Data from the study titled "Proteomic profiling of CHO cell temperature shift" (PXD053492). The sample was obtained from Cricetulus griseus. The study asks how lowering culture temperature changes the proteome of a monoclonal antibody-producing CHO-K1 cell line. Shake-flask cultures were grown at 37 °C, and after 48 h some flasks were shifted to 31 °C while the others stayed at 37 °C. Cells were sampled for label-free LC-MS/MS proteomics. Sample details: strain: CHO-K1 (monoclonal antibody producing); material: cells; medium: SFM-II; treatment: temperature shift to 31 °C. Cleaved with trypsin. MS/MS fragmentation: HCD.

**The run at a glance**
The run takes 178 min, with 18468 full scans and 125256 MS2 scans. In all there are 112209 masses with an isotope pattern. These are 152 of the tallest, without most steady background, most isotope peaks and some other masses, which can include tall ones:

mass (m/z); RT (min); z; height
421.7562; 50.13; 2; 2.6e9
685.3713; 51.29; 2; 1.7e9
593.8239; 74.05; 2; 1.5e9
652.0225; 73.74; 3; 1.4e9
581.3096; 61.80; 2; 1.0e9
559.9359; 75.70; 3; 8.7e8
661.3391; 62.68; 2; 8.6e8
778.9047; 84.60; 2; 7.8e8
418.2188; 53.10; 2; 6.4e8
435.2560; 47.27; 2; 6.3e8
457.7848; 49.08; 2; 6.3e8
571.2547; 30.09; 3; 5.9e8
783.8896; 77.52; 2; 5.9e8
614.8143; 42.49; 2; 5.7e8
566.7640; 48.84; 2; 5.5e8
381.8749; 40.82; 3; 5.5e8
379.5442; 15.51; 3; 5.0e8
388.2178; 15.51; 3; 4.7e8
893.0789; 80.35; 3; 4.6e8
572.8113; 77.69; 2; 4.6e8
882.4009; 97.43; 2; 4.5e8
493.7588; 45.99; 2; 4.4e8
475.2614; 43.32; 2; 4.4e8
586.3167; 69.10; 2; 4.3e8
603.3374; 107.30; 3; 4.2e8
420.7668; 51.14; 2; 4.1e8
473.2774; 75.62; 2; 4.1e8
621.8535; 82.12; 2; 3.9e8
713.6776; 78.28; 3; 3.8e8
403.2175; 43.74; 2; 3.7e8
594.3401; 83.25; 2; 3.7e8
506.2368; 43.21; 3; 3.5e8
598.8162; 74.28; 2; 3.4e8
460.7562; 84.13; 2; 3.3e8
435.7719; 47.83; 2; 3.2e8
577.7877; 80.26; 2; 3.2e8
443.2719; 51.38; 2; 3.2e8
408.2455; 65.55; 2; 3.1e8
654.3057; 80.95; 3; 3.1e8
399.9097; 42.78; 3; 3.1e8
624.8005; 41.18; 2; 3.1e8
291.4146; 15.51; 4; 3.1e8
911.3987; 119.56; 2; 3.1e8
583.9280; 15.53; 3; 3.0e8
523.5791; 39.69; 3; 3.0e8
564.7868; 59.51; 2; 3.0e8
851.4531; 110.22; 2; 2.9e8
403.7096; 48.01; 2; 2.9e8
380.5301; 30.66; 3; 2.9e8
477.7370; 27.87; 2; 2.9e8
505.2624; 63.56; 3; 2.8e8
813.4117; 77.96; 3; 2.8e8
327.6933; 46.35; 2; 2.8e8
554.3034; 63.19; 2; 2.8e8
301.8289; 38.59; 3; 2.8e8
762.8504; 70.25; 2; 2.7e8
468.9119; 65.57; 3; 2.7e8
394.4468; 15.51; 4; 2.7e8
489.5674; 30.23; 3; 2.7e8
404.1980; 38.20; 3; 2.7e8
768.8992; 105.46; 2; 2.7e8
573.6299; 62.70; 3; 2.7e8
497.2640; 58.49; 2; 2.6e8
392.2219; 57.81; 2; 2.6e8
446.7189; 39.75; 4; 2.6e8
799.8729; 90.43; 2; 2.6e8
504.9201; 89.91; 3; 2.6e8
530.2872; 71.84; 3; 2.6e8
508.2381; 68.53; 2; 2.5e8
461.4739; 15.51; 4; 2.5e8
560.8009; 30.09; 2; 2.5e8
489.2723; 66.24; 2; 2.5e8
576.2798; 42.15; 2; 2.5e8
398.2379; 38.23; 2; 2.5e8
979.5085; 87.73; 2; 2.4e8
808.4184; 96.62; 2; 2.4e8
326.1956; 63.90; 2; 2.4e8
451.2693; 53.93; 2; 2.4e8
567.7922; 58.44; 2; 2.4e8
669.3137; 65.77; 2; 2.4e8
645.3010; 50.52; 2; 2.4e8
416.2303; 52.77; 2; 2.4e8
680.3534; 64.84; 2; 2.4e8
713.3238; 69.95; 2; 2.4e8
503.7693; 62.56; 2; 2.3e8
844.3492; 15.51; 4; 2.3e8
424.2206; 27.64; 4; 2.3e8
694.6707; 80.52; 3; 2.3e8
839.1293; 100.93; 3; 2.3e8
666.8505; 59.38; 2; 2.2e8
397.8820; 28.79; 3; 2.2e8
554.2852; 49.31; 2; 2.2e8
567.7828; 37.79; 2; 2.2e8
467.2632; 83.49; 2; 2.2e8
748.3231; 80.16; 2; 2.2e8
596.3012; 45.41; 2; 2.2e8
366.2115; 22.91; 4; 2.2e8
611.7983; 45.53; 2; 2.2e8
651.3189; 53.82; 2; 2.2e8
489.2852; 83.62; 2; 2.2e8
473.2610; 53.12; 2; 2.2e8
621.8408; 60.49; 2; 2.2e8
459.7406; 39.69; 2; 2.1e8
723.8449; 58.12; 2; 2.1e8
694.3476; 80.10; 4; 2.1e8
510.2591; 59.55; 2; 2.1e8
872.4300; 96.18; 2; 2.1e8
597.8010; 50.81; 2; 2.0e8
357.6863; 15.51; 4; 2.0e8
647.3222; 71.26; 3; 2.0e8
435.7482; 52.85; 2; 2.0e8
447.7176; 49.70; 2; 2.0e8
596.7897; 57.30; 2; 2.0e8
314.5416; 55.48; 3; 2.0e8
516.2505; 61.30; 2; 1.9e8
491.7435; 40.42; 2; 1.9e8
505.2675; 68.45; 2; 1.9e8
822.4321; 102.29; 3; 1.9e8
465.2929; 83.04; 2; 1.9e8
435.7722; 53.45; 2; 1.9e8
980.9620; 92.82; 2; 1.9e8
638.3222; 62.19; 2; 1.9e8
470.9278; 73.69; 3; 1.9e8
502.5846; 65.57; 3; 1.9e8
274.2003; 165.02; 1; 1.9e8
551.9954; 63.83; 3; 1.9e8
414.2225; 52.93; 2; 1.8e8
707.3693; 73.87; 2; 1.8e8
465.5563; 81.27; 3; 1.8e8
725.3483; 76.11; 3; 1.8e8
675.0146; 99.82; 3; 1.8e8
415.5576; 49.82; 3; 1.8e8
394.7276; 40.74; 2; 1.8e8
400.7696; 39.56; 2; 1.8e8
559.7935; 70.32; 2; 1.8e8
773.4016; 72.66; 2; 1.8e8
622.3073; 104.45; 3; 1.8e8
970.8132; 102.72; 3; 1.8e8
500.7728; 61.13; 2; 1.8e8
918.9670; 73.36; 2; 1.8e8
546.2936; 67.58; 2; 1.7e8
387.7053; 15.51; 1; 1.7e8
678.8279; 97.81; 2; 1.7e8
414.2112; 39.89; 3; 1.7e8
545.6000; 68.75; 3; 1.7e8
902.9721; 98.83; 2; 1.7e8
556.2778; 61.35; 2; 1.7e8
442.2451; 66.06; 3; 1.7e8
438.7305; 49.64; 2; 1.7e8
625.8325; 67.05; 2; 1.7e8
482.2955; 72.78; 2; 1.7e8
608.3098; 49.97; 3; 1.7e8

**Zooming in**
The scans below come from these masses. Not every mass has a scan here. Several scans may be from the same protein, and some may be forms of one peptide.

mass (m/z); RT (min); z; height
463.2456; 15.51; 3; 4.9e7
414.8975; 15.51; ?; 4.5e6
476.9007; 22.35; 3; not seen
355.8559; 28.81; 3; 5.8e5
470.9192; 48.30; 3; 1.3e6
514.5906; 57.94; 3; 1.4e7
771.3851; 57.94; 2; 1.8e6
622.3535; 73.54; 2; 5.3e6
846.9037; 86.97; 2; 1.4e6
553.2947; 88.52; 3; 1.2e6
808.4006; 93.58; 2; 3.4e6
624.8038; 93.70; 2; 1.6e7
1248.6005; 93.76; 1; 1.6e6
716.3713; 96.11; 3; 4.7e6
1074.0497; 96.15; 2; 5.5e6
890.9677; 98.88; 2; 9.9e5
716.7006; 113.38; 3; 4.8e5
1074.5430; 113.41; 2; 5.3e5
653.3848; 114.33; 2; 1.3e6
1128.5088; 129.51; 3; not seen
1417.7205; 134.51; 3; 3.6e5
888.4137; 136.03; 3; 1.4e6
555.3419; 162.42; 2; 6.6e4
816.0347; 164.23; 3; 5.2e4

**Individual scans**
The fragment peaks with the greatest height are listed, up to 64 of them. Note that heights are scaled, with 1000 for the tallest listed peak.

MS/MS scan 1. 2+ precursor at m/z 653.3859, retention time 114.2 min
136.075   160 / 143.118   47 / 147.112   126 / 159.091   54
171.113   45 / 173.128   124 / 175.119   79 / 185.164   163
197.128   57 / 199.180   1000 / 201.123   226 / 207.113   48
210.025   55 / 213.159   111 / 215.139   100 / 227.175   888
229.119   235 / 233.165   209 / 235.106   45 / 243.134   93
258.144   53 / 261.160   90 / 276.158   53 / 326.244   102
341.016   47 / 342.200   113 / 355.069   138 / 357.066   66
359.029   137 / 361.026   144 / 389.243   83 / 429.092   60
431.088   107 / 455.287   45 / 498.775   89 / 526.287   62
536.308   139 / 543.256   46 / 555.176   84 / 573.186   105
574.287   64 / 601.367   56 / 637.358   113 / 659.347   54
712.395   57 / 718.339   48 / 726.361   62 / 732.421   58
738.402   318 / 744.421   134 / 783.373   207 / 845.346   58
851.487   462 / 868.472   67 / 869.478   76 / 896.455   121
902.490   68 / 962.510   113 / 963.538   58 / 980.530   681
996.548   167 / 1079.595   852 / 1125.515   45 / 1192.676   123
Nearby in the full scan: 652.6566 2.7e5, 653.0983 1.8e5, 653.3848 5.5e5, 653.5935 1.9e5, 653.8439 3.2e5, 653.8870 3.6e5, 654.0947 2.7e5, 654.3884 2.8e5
Proposed sequence: ILVELTTFLEK
Match confidence: 0.99
Assigned peaks:
  147.112 y1
  197.128 int LT-H2O
  199.180 a2
  201.123 int VE-CO
  215.139 int LT
  227.175 b2
  229.119 int VE
  233.165 int FL-CO
  243.134 int EL
  258.144 y2-H2O
  261.160 int FL
  276.158 y2
  326.244 b3
  342.200 int LVE
  389.243 y3
  455.287 b4
  536.308 y4
  637.358 y5
  738.402 y6
  851.487 y7
  962.510 y8-H2O
  980.530 y8
  1079.595 y9
  1192.676 y10
Likely interfering peptide: VIHDNFGIVEGLM[Oxidation]TTVHAITATQK, 4+, precursor 653.59. Ions: b2 213.159, b6 726.361, y7 732.421, b7 783.373, y8 869.478

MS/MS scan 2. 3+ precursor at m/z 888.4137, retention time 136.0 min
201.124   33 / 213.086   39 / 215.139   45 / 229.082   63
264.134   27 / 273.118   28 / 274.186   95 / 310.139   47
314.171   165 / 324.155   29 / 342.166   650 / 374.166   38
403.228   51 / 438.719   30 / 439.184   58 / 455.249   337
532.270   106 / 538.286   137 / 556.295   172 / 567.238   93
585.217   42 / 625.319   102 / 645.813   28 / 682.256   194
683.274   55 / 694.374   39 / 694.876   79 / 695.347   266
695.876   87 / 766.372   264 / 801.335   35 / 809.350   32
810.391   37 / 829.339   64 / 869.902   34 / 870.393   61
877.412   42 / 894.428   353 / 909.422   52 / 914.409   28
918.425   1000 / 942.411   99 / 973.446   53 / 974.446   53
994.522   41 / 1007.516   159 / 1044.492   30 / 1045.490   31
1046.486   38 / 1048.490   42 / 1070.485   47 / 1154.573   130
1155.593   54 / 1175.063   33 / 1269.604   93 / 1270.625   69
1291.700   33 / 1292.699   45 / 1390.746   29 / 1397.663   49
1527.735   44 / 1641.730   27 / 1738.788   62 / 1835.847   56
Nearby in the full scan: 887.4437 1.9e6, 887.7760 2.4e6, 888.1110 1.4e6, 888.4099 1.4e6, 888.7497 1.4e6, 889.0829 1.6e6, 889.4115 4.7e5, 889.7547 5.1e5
Proposed sequence: [Acetyl]-ADLLTSGQPPDEQDFIQAYEEVR
Match confidence: 0.99
Assigned peaks:
  213.086 int PD
  215.139 int LT
  229.082 b2
  273.118 int SGQ
  274.186 y2
  310.139 int PPD
  314.171 a3
  324.155 b3-H2O
  342.166 b3
  374.166 int TSGQ
  403.228 y3
  438.719 y7-H2O^2
  439.184 int PPDE
  455.249 b4
  532.270 y4
  538.286 b5-H2O
  556.295 b5
  567.238 int PPDEQ
  585.217 int PDEQD
  625.319 b6-H2O
  766.372 y6
  810.391 b8-H2O
  869.902 y14^2
  877.412 y7-NH3
  894.428 y7
  909.422 y15-H2O^2
  918.425 y15^2
  973.446 y16-H2O^2
  1007.516 y8
  1154.573 y9
  1269.604 y10
  1397.663 y11
  1641.730 y13
  1738.788 y14
  1835.847 y15

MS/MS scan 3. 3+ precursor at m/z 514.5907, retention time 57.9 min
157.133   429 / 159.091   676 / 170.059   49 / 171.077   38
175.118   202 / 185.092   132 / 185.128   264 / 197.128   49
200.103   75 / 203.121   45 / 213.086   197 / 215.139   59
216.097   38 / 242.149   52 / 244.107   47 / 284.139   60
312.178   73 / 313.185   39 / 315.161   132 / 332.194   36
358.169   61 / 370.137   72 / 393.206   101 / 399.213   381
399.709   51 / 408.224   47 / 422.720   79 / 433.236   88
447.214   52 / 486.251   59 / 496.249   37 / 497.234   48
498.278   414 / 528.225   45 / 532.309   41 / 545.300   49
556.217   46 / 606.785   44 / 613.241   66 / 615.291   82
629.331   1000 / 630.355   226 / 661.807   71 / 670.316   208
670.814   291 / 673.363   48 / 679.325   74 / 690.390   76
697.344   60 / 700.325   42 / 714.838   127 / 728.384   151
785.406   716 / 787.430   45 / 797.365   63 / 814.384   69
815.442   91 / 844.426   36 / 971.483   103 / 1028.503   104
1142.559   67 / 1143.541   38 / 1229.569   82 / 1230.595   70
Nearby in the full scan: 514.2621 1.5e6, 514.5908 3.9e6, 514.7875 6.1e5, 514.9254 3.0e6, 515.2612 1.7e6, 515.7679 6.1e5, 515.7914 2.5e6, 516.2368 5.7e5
Proposed sequence: LAQSNGWGVMVSHR
Match confidence: 0.99
Assigned peaks:
  157.133 a2
  159.091 imm W
  175.118 y1
  185.128 b2
  200.103 int AQ
  216.097 int QS
  244.107 int GW
  312.178 y2
  313.185 b3
  315.161 y5^2
  393.206 y7^2
  399.213 y3
  486.251 y8^2
  496.249 b5-H2O
  497.234 b5-NH3
  498.278 y4
  606.785 y11-NH3^2
  615.291 y11^2
  670.316 y12-H2O^2
  670.814 y12-NH3^2
  679.325 y12^2
  714.838 y13^2
  728.384 y6
  785.406 y7
  797.365 b8-NH3
  814.384 b8
  971.483 y8
  1028.503 y9
  1142.559 y10
  1143.541 b11
  1229.569 y11
  1230.595 b12

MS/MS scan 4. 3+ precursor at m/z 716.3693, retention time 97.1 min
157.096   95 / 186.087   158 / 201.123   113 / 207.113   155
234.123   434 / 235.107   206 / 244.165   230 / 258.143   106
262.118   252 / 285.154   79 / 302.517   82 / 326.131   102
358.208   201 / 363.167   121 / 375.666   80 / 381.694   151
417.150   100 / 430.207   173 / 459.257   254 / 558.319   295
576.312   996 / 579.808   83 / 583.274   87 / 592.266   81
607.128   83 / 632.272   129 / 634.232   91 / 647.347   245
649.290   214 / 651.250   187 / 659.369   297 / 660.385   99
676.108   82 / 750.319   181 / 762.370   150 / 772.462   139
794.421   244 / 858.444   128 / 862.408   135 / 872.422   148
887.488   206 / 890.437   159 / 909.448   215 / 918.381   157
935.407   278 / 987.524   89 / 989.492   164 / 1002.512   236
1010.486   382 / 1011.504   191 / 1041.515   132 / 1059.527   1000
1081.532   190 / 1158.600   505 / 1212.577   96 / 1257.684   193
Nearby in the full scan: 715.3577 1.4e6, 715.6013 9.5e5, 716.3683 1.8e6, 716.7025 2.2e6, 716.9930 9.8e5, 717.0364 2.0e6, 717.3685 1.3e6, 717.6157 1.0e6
Proposed sequence: NFTASAGIQVVGDDLTVTNPK
Match confidence: 0.99
Assigned peaks:
  157.096 int VG
  201.123 int TV
  234.123 a2
  244.165 y2
  262.118 b2
  358.208 y3
  363.167 b3
  459.257 y4
  558.319 y5
  579.808 y11^2
  592.266 b6
  632.272 b7-NH3
  649.290 b7
  659.369 y6
  762.370 b8
  772.462 y7
  872.422 b9-H2O
  887.488 y8
  890.437 b9
  989.492 b10
  1002.512 y9
  1041.515 y10-H2O
  1059.527 y10
  1158.600 y11
  1257.684 y12
Likely interfering peptide: YAAC[Carbamidomethyl]NAVGQMATDFAPGFQK, 3+, precursor 716.32. Ions: b2 235.107, y5 576.312, y6 647.347, b7 750.319, y7 794.421, y8 909.448, b9 935.407, y10 1081.532, y11 1212.577

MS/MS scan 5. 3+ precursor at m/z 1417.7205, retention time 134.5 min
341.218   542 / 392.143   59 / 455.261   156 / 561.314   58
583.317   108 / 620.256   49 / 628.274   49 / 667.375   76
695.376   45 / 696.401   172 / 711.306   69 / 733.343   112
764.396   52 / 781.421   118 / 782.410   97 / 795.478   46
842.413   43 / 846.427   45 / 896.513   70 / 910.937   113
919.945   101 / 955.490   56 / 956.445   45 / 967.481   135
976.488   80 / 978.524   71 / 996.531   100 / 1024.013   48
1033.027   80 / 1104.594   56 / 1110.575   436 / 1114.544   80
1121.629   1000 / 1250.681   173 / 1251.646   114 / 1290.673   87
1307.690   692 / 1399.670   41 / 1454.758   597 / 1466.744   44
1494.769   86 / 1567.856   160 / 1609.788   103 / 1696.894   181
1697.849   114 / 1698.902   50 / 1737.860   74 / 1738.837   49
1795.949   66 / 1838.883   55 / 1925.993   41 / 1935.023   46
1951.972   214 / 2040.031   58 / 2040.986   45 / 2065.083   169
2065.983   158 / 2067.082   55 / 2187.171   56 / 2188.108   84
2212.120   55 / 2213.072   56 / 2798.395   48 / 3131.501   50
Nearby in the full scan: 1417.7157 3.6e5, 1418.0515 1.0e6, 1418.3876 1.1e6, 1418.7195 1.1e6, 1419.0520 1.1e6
Proposed sequence: TTEIIHSTLNPTWDQTIIFDEVEIFGEPQTVLQNPPK
Match confidence: 0.99
Assigned peaks:
  341.218 y3
  392.143 int FDE
  455.261 y4
  561.314 y10^2
  583.317 y5
  628.274 int PTWDQ
  667.375 a6
  695.376 b6
  696.401 y6
  764.396 b7-H2O
  782.410 b7
  795.478 y7
  896.513 y8
  910.937 b16-H2O^2
  919.945 b16^2
  967.481 b17-H2O^2
  976.488 b17^2
  978.524 b9-H2O
  996.531 b9
  1024.013 b18-H2O^2
  1033.027 b18^2
  1104.594 y10-NH3
  1110.575 b10
  1121.629 y10
  1250.681 y11
  1290.673 b12-H2O
  1307.690 y12
  1454.758 y13
  1494.769 b13
  1567.856 y14
  1609.788 b14
  1696.894 y15
  1737.860 b15
  1795.949 y16
  1838.883 b16
  1951.972 b17
  2040.031 y18
  2065.083 b18
  2212.120 b19

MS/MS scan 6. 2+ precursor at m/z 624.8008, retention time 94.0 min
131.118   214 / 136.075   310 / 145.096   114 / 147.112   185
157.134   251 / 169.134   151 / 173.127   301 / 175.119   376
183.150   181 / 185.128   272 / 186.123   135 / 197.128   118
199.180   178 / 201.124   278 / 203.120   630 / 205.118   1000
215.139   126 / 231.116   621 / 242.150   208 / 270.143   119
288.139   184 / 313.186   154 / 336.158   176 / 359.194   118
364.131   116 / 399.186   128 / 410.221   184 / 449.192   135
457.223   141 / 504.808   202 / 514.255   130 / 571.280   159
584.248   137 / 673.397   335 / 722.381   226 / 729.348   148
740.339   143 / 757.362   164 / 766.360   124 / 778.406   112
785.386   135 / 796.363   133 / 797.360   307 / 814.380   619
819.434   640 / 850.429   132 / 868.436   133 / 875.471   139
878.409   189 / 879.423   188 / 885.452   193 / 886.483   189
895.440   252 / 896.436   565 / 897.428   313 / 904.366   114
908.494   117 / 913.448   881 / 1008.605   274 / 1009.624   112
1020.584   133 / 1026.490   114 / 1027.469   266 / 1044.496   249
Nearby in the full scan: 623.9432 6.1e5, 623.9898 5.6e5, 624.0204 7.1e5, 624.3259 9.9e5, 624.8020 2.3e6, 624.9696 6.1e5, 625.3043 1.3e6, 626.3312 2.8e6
Compared with scan 3, the neutral mass is about 293.16 Da lighter. The peaks in common include scan 3's b2, b3 and b8. Moved by the same mass: that scan's y4 to 205.118 (y2 here).
Proposed sequence: LAQSNGWGVMVS
Match confidence: 0.99
Assigned peaks:
  157.134 a2
  185.128 b2
  205.118 y2
  288.139 int GVM
  313.186 b3
  336.158 y3
  514.255 b5
  571.280 b6
  740.339 b7-NH3
  757.362 b7
  796.363 b8-H2O
  797.360 b8-NH3
  814.380 b8
  885.452 a9
  895.440 b9-H2O
  896.436 b9-NH3
  913.448 b9
  1026.490 b10-H2O
  1027.469 b10-NH3
  1044.496 b10

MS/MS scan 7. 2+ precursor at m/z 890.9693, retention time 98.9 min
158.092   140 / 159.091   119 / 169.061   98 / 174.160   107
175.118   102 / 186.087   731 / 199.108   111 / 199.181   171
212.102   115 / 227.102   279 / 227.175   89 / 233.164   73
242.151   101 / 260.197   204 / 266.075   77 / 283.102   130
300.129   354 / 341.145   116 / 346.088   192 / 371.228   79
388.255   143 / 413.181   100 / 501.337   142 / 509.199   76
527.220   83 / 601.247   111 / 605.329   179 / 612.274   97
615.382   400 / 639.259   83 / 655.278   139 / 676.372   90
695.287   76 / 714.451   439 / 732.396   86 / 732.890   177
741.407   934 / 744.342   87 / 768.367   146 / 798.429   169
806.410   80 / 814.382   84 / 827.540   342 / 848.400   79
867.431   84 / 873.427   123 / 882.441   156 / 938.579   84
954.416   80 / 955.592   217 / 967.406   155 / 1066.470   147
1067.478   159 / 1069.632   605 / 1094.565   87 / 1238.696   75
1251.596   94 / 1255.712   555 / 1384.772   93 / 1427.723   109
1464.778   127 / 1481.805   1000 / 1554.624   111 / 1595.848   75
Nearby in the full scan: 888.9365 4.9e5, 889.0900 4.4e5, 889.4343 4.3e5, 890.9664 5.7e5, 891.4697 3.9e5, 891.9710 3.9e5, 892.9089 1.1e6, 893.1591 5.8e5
Proposed sequence: NANPEWNQIVNLQIK
Match confidence: 0.99
Assigned peaks:
  158.092 a2
  159.091 imm W
  169.061 b2-NH3
  186.087 b2
  199.108 int PE-CO
  212.102 int NP
  227.102 int PE
  242.151 int QI
  260.197 y2
  283.102 b3-NH3
  300.129 b3
  341.145 int NPE
  371.228 y3-NH3
  388.255 y3
  413.181 int PEW
  501.337 y4
  509.199 b5-NH3
  527.220 int NPEW
  615.382 y5
  655.278 int PEWNQ
  714.451 y6
  732.396 y12-H2O^2
  732.890 y12-NH3^2
  741.407 y12^2
  768.367 int PEWNQI
  798.429 y13^2
  827.540 y7
  954.416 b8
  955.592 y8
  1067.478 b9
  1069.632 y9
  1238.696 y10-NH3
  1255.712 y10
  1384.772 y11
  1464.778 y12-NH3
  1481.805 y12
  1595.848 y13

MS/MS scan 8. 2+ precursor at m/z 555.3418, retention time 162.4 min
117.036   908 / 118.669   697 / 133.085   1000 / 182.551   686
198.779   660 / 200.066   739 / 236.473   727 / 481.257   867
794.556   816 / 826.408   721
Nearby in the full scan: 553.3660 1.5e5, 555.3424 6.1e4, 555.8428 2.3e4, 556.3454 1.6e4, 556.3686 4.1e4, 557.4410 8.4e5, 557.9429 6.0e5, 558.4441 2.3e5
Proposed sequence: HQKSLIQKK
Match confidence: 0.60
Assigned peaks:
  481.257 b4

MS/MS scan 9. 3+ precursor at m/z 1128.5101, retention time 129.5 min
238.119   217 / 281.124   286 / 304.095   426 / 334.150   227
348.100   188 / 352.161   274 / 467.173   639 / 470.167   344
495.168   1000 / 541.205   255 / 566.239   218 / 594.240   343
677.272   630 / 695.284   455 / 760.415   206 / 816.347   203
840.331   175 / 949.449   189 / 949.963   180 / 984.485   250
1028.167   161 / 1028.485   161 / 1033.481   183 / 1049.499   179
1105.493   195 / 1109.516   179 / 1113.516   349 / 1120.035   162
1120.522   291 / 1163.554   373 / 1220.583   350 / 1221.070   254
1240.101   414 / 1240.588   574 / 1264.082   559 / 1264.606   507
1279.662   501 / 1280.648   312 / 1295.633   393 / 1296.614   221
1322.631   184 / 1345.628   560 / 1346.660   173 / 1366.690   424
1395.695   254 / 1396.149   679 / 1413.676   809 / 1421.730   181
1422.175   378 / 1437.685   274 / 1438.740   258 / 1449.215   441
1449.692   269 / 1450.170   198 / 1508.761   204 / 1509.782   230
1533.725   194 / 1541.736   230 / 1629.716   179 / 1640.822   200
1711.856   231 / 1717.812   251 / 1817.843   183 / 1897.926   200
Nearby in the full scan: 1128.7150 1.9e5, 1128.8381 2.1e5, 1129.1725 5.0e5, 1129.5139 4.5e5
Proposed sequence: C[Pyro-carbamidomethyl]FGFVTYSNVEEADAAMAASPHAVDGNTVELK
Match confidence: 0.40
Assigned peaks:
  348.100 b3
  467.173 a4
  495.168 b4
  566.239 a5
  594.240 b5
  677.272 b6-H2O
  695.284 b6
  760.415 y7
  840.331 b7-H2O
  984.485 y20^2
  1113.516 y22^2
  1279.662 y12
  1366.690 y13
  1508.761 y15

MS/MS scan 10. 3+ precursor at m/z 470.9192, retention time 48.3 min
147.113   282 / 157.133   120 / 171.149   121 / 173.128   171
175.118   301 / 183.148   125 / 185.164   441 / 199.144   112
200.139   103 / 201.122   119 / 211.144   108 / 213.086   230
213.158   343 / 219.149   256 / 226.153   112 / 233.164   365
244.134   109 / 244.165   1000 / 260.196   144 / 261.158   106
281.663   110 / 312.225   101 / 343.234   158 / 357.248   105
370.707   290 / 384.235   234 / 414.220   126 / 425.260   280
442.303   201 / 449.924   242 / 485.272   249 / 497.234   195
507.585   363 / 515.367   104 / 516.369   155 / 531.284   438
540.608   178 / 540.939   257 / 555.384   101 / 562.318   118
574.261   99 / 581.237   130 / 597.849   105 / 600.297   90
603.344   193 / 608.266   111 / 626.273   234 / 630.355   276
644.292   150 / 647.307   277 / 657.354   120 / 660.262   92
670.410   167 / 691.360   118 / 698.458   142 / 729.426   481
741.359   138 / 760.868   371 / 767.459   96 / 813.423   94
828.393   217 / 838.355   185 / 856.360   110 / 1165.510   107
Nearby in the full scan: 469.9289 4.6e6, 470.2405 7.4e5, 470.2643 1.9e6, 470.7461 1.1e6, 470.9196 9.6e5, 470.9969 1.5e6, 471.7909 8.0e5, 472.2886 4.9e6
Proposed sequence: EAKGEEPDIVVPK
Match confidence: 0.99
Assigned peaks:
  147.113 y1
  226.153 y2-H2O
  244.165 y2
  312.225 int IVV
  343.234 y3
  384.235 y7^2
  442.303 y4
  497.234 b5-H2O
  555.384 y5
  626.273 b6-H2O
  644.292 b6
  670.410 y6
  767.459 y7
  838.355 b8-H2O
  856.360 b8

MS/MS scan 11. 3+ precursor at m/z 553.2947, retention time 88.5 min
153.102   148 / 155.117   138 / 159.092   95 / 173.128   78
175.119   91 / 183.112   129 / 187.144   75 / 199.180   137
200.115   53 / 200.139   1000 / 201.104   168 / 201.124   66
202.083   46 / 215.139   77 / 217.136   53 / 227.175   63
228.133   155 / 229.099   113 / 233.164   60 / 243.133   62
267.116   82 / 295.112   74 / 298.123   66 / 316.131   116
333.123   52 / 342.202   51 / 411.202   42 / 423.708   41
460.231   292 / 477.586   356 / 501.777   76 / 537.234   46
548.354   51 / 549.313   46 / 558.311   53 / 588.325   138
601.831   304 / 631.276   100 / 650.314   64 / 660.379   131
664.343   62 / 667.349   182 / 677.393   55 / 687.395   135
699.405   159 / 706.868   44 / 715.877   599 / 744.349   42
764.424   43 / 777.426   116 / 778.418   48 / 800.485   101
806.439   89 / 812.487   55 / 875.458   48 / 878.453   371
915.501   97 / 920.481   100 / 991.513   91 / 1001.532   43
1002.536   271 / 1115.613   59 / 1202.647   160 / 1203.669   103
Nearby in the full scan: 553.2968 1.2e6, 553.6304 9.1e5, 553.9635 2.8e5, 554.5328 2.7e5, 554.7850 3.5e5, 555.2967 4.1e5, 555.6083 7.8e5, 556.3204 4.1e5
Proposed sequence: NIPMSISDIVKPGMR
Match confidence: 0.99
Assigned peaks:
  173.128 int SI-CO
  175.119 y1
  183.112 int SI-H2O
  200.139 a2
  201.104 int PM-CO
  201.124 int SI
  228.133 b2
  229.099 int PM
  298.123 int PMS-H2O
  316.131 int PMS
  460.231 y4
  477.586 y13^3
  501.777 y9^2
  549.313 y10-H2O^2
  558.311 y10^2
  588.325 y5
  601.831 y11^2
  631.276 int PMSISD
  667.349 y12^2
  687.395 y6
  706.868 y13-H2O^2
  715.877 y13^2
  800.485 y7
  915.501 y8
  1002.536 y9
  1115.613 y10
  1202.647 y11

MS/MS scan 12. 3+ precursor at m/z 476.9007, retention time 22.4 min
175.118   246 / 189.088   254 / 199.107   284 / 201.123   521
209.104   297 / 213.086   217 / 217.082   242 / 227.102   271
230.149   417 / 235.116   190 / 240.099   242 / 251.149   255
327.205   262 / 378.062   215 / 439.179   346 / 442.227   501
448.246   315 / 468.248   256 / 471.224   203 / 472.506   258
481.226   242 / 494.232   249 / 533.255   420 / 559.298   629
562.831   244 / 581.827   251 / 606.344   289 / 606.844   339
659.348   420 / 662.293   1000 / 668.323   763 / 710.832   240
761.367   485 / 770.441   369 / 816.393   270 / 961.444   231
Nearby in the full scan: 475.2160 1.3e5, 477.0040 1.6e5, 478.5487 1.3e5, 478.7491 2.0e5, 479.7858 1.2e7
Proposed sequence: TKPDPEVEEQEK
Match confidence: 0.99
Assigned peaks:
  230.149 b2
  327.205 b3
  439.179 int PDPE
  442.227 b4
  471.224 parent-NH3^3
  494.232 y8^2
  533.255 y4
  662.293 y5
  668.323 b6
  761.367 y6

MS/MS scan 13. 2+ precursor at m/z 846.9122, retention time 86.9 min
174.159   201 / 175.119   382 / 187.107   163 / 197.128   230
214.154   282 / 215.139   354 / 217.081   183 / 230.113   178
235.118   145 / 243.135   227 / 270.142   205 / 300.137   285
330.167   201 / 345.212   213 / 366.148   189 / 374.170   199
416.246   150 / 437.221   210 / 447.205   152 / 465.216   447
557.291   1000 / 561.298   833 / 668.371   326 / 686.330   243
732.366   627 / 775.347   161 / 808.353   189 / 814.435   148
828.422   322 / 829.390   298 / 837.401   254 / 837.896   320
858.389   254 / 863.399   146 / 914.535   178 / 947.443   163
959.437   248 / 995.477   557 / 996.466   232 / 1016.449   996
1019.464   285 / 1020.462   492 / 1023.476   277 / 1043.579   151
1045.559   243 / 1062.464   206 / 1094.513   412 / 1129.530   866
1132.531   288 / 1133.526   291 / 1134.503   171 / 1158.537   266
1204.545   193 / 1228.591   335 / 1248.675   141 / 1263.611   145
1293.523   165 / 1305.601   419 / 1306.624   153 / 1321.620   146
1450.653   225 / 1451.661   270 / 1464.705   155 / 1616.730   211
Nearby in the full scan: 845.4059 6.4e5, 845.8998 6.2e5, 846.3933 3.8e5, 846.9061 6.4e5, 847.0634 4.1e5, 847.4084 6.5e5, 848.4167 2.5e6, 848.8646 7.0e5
Proposed sequence: VSMFVLGTGDEPPSEK
Match confidence: 0.99
Assigned peaks:
  187.107 b2
  300.137 b3-H2O
  366.148 int SMF
  437.221 a4
  447.205 b4-H2O
  465.216 b4
  557.291 y5
  686.330 y6
  837.896 parent-H2O^2
  858.389 y8
  959.437 y9
  1016.449 y10
  1129.530 y11
  1228.591 y12

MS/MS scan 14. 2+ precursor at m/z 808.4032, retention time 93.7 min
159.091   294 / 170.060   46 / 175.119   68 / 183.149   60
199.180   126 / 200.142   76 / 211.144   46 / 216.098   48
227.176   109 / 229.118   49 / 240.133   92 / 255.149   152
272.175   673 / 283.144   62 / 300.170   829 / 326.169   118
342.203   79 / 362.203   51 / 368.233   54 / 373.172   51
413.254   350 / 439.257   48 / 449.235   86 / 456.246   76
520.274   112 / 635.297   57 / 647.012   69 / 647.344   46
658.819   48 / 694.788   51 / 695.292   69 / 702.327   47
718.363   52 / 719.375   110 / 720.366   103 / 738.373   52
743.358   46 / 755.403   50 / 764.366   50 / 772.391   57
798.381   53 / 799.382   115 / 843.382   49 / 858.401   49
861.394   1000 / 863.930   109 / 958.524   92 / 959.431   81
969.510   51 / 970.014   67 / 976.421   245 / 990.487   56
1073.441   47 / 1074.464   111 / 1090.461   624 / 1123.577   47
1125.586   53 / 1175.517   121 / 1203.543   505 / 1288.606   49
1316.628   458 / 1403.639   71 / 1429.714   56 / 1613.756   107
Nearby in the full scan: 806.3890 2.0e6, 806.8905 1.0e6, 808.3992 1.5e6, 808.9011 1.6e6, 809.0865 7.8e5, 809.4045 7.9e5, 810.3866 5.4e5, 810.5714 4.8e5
Proposed sequence: WLLLNDPEDASSGAK
Match confidence: 0.99
Assigned peaks:
  159.091 imm W
  199.180 int LL-CO
  216.098 int SGA
  227.176 int LL
  272.175 a2
  300.170 b2
  362.203 y4
  413.254 b3
  449.235 y5
  456.246 int LLND
  520.274 y6
  635.297 y7
  658.819 y13^2
  755.403 b6
  843.382 y9-H2O
  861.394 y9
  976.421 y10
  1073.441 y11-NH3
  1090.461 y11
  1203.543 y12
  1316.628 y13
  1429.714 y14

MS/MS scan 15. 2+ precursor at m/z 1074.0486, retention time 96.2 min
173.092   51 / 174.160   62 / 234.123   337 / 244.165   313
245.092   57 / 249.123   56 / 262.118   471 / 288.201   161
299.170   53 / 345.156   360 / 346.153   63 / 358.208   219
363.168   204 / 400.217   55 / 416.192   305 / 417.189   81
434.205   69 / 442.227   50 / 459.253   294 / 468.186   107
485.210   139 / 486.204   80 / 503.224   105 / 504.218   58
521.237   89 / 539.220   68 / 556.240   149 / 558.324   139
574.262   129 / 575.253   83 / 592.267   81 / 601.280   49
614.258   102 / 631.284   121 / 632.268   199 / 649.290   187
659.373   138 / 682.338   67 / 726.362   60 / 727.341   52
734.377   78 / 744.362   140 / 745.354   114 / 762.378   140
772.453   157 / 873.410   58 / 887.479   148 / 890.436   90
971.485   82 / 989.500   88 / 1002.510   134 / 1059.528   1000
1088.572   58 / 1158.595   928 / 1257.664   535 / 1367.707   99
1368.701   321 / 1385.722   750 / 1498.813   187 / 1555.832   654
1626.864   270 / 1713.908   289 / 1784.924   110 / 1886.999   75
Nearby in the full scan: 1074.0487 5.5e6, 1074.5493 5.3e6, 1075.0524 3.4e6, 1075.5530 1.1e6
Same neutral mass as scan 4, at another charge. The peaks in common include that scan's y5, y6, y7, y8, y9, y10, y11 and y12.
Proposed sequence: NFTASAGIQVVGDDLTVTNPK
Match confidence: 0.99
Assigned peaks:
  173.092 int TA
  234.123 a2
  244.165 y2
  245.092 b2-NH3
  249.123 int FT
  262.118 b2
  299.170 int GIQ
  345.156 b3-H2O
  358.208 y3
  363.168 b3
  416.192 b4-H2O
  434.205 b4
  442.227 y4-NH3
  459.253 y4
  503.224 b5-H2O
  521.237 b5
  558.324 y5
  574.262 b6-H2O
  575.253 b6-NH3
  592.267 b6
  631.284 b7-H2O
  632.268 b7-NH3
  649.290 b7
  659.373 y6
  734.377 a8
  744.362 b8-H2O
  745.354 b8-NH3
  762.378 b8
  772.453 y7
  873.410 b9-NH3
  887.479 y8
  890.436 b9
  971.485 b10-H2O
  989.500 b10
  1002.510 y9
  1059.528 y10
  1088.572 b11
  1158.595 y11
  1257.664 y12
  1367.707 y13-H2O
  1368.701 y13-NH3
  1385.722 y13
  1498.813 y14
  1555.832 y15
  1626.864 y16
  1713.908 y17
  1784.924 y18

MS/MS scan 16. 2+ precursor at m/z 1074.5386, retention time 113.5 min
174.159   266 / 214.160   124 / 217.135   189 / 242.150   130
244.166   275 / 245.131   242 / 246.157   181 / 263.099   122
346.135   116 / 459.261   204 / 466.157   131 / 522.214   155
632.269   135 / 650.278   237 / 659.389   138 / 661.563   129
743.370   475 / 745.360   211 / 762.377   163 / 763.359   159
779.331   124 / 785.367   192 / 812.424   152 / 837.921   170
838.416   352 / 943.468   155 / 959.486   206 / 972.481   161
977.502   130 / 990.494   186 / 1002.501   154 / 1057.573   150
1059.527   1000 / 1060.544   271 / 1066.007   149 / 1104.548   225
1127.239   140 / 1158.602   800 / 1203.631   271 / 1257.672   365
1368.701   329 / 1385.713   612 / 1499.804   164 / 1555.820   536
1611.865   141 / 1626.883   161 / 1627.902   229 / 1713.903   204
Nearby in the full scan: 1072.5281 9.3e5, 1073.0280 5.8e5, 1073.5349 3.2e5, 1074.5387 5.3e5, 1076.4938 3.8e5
Against scan 4, this peptide measures about 0.98 Da heavier. The peaks in common include scan 4's y2, y4, y9, y10, y11 and y12. Shifted by that mass: that scan's b2 to 263.099, b7 to 650.278, b8 to 763.359.
Proposed sequence: N[Deamidated]FTASAGIQVVGDDLTVTNPK
Match confidence: 0.98
Assigned peaks:
  242.150 int IQ
  244.166 y2
  263.099 b2
  346.135 b3-H2O
  459.261 y4
  522.214 b5
  632.269 b7-H2O
  650.278 b7
  745.360 b8-H2O
  763.359 b8
  972.481 b10-H2O
  990.494 b10
  1002.501 y9
  1059.527 y10
  1158.602 y11
  1257.672 y12
  1368.701 y13-NH3
  1385.713 y13
  1555.820 y15
  1626.883 y16
  1713.903 y17

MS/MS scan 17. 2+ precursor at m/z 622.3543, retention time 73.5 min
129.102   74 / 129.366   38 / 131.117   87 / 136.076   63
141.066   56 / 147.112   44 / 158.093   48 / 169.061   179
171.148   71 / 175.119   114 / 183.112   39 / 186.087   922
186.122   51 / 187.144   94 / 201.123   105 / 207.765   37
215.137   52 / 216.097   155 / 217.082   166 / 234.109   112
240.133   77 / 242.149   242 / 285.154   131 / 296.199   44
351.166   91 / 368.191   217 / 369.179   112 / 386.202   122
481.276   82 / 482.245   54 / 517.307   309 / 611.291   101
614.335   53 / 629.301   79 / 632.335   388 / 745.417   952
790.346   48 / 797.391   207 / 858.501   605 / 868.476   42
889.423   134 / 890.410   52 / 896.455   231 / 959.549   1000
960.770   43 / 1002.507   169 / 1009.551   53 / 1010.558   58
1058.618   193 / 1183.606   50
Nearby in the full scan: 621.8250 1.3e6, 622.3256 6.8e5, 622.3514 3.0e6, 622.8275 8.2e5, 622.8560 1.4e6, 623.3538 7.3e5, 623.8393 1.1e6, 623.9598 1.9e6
Proposed sequence: ANVTILDTQIR
Match confidence: 0.99
Assigned peaks:
  158.093 a2
  169.061 b2-NH3
  175.119 y1
  183.112 int VT-H2O
  186.087 b2
  187.144 int TI-CO
  201.123 int VT
  215.137 int TI
  217.082 int DT
  242.149 int QI
  285.154 b3
  368.191 b4-H2O
  369.179 b4-NH3
  386.202 b4
  481.276 b5-H2O
  517.307 y4
  632.335 y5
  745.417 y6
  858.501 y7
  959.549 y8
  1058.618 y9

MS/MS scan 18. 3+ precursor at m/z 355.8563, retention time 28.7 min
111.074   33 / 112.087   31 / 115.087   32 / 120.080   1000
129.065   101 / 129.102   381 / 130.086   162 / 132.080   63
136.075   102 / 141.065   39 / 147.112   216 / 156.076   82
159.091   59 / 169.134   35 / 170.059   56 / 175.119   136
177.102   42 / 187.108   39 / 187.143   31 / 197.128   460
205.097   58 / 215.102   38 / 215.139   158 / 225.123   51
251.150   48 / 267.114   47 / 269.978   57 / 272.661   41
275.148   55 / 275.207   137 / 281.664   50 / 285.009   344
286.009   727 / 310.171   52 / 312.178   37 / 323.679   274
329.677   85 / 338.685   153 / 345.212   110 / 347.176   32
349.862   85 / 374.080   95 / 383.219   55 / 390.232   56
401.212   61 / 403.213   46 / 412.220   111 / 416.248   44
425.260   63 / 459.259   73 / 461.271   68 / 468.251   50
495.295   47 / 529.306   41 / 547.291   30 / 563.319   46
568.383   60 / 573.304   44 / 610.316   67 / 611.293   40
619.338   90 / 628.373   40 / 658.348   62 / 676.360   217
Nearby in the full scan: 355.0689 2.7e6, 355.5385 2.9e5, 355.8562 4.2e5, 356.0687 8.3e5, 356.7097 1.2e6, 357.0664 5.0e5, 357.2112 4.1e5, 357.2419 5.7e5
Proposed sequence: EIFGGTADKK
Match confidence: 0.99
Assigned peaks:
  120.080 imm F
  129.102 y1-H2O
  130.086 y1-NH3
  147.112 y1
  187.108 y3-NH3^2
  215.139 a2
  225.123 b2-H2O
  272.661 y5-H2O^2
  275.148 y8^3
  275.207 y2
  281.664 y5^2
  310.171 y6^2
  329.677 y7-H2O^2
  338.685 y7^2
  390.232 y3
  403.213 y8-H2O^2
  412.220 y8^2
  461.271 y4
  619.338 y6
  658.348 y7-H2O
  676.360 y7

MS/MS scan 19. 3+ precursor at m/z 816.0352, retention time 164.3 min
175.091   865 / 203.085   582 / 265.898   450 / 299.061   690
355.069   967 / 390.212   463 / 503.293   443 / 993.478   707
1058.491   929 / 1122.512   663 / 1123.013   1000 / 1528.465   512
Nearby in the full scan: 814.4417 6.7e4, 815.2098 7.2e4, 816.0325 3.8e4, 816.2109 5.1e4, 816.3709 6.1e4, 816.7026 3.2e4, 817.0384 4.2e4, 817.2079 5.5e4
Proposed sequence: AMEEFEDREGWEYASLIGWK
Match confidence: 0.60
Assigned peaks:
  175.091 a2
  203.085 b2
  390.212 y3
  503.293 y4
  993.478 y16^2
  1122.512 y18^2
  1123.013 y18^2 13C

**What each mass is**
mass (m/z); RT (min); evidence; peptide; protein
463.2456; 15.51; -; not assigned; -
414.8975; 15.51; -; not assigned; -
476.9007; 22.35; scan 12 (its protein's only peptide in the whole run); TKPDPEVEEQEK; Med8 (rests on one peptide)
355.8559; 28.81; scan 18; EIFGGTADKK; Myof
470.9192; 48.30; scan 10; EAKGEEPDIVVPK; Ccdc137
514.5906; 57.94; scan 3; LAQSNGWGVMVSHR; phosphopyruvate hydratase (A0A9J7JD91)
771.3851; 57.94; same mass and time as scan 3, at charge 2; LAQSNGWGVMVSHR; phosphopyruvate hydratase (A0A9J7JD91)
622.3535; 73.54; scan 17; ANVTILDTQIR; Myof
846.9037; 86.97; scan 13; VSMFVLGTGDEPPSEK; Myof
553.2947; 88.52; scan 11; NIPMSISDIVKPGMR; Dnajb4
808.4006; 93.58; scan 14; WLLLNDPEDASSGAK; Myof
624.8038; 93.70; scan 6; LAQSNGWGVMVS; phosphopyruvate hydratase (A0A9J7JD91)
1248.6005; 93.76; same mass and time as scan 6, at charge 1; LAQSNGWGVMVS; phosphopyruvate hydratase (A0A9J7JD91)
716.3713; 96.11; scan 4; NFTASAGIQVVGDDLTVTNPK; phosphopyruvate hydratase (A0A9J7JD91)
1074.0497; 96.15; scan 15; NFTASAGIQVVGDDLTVTNPK; phosphopyruvate hydratase (A0A9J7JD91)
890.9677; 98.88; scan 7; NANPEWNQIVNLQIK; Myof
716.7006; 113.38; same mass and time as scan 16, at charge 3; N[Deamidated]FTASAGIQVVGDDLTVTNPK; phosphopyruvate hydratase (A0A9J7JD91)
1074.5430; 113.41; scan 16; N[Deamidated]FTASAGIQVVGDDLTVTNPK; phosphopyruvate hydratase (A0A9J7JD91)
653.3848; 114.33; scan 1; ILVELTTFLEK; Myof
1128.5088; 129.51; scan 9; C[Pyro-carbamidomethyl]FGFVTYSNVEEADAAMAASPHAVDGNTVELK (only a guess); Heterogeneous nuclear ribonucleoprotein A0 (A0A8C2LJU2), if the peptide is right
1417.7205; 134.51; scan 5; TTEIIHSTLNPTWDQTIIFDEVEIFGEPQTVLQNPPK; Myof
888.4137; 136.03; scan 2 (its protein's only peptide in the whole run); [Acetyl]-ADLLTSGQPPDEQDFIQAYEEVR; Plectin (A0A9J7FKK2) (rests on one peptide)
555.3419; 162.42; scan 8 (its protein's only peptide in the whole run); HQKSLIQKK (uncertain); Interferon-induced very large GTPase 1 (A0A9J7JHM9), if the peptide is right (rests on one peptide)
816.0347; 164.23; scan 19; AMEEFEDREGWEYASLIGWK (uncertain); Myof, if the peptide is right

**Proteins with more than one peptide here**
- Scans 1, 5, 7, 13, 14, 17 and 18: 7 peptides of Myoferlin (Myof, A0A9J7JD84). These scans cover residues 299-313, 318-333, 383-392, 416-430, 537-547, 713-723 and 1174-1210 of its 2080 residues. Scan 19 may belong here too.
- Scans 3, 4, 6, 15 and 16: 3 peptides of phosphopyruvate hydratase (LOC113830659, A0A9J7JD91). These scans cover residues 306-326 and 359-372 of its 434 residues.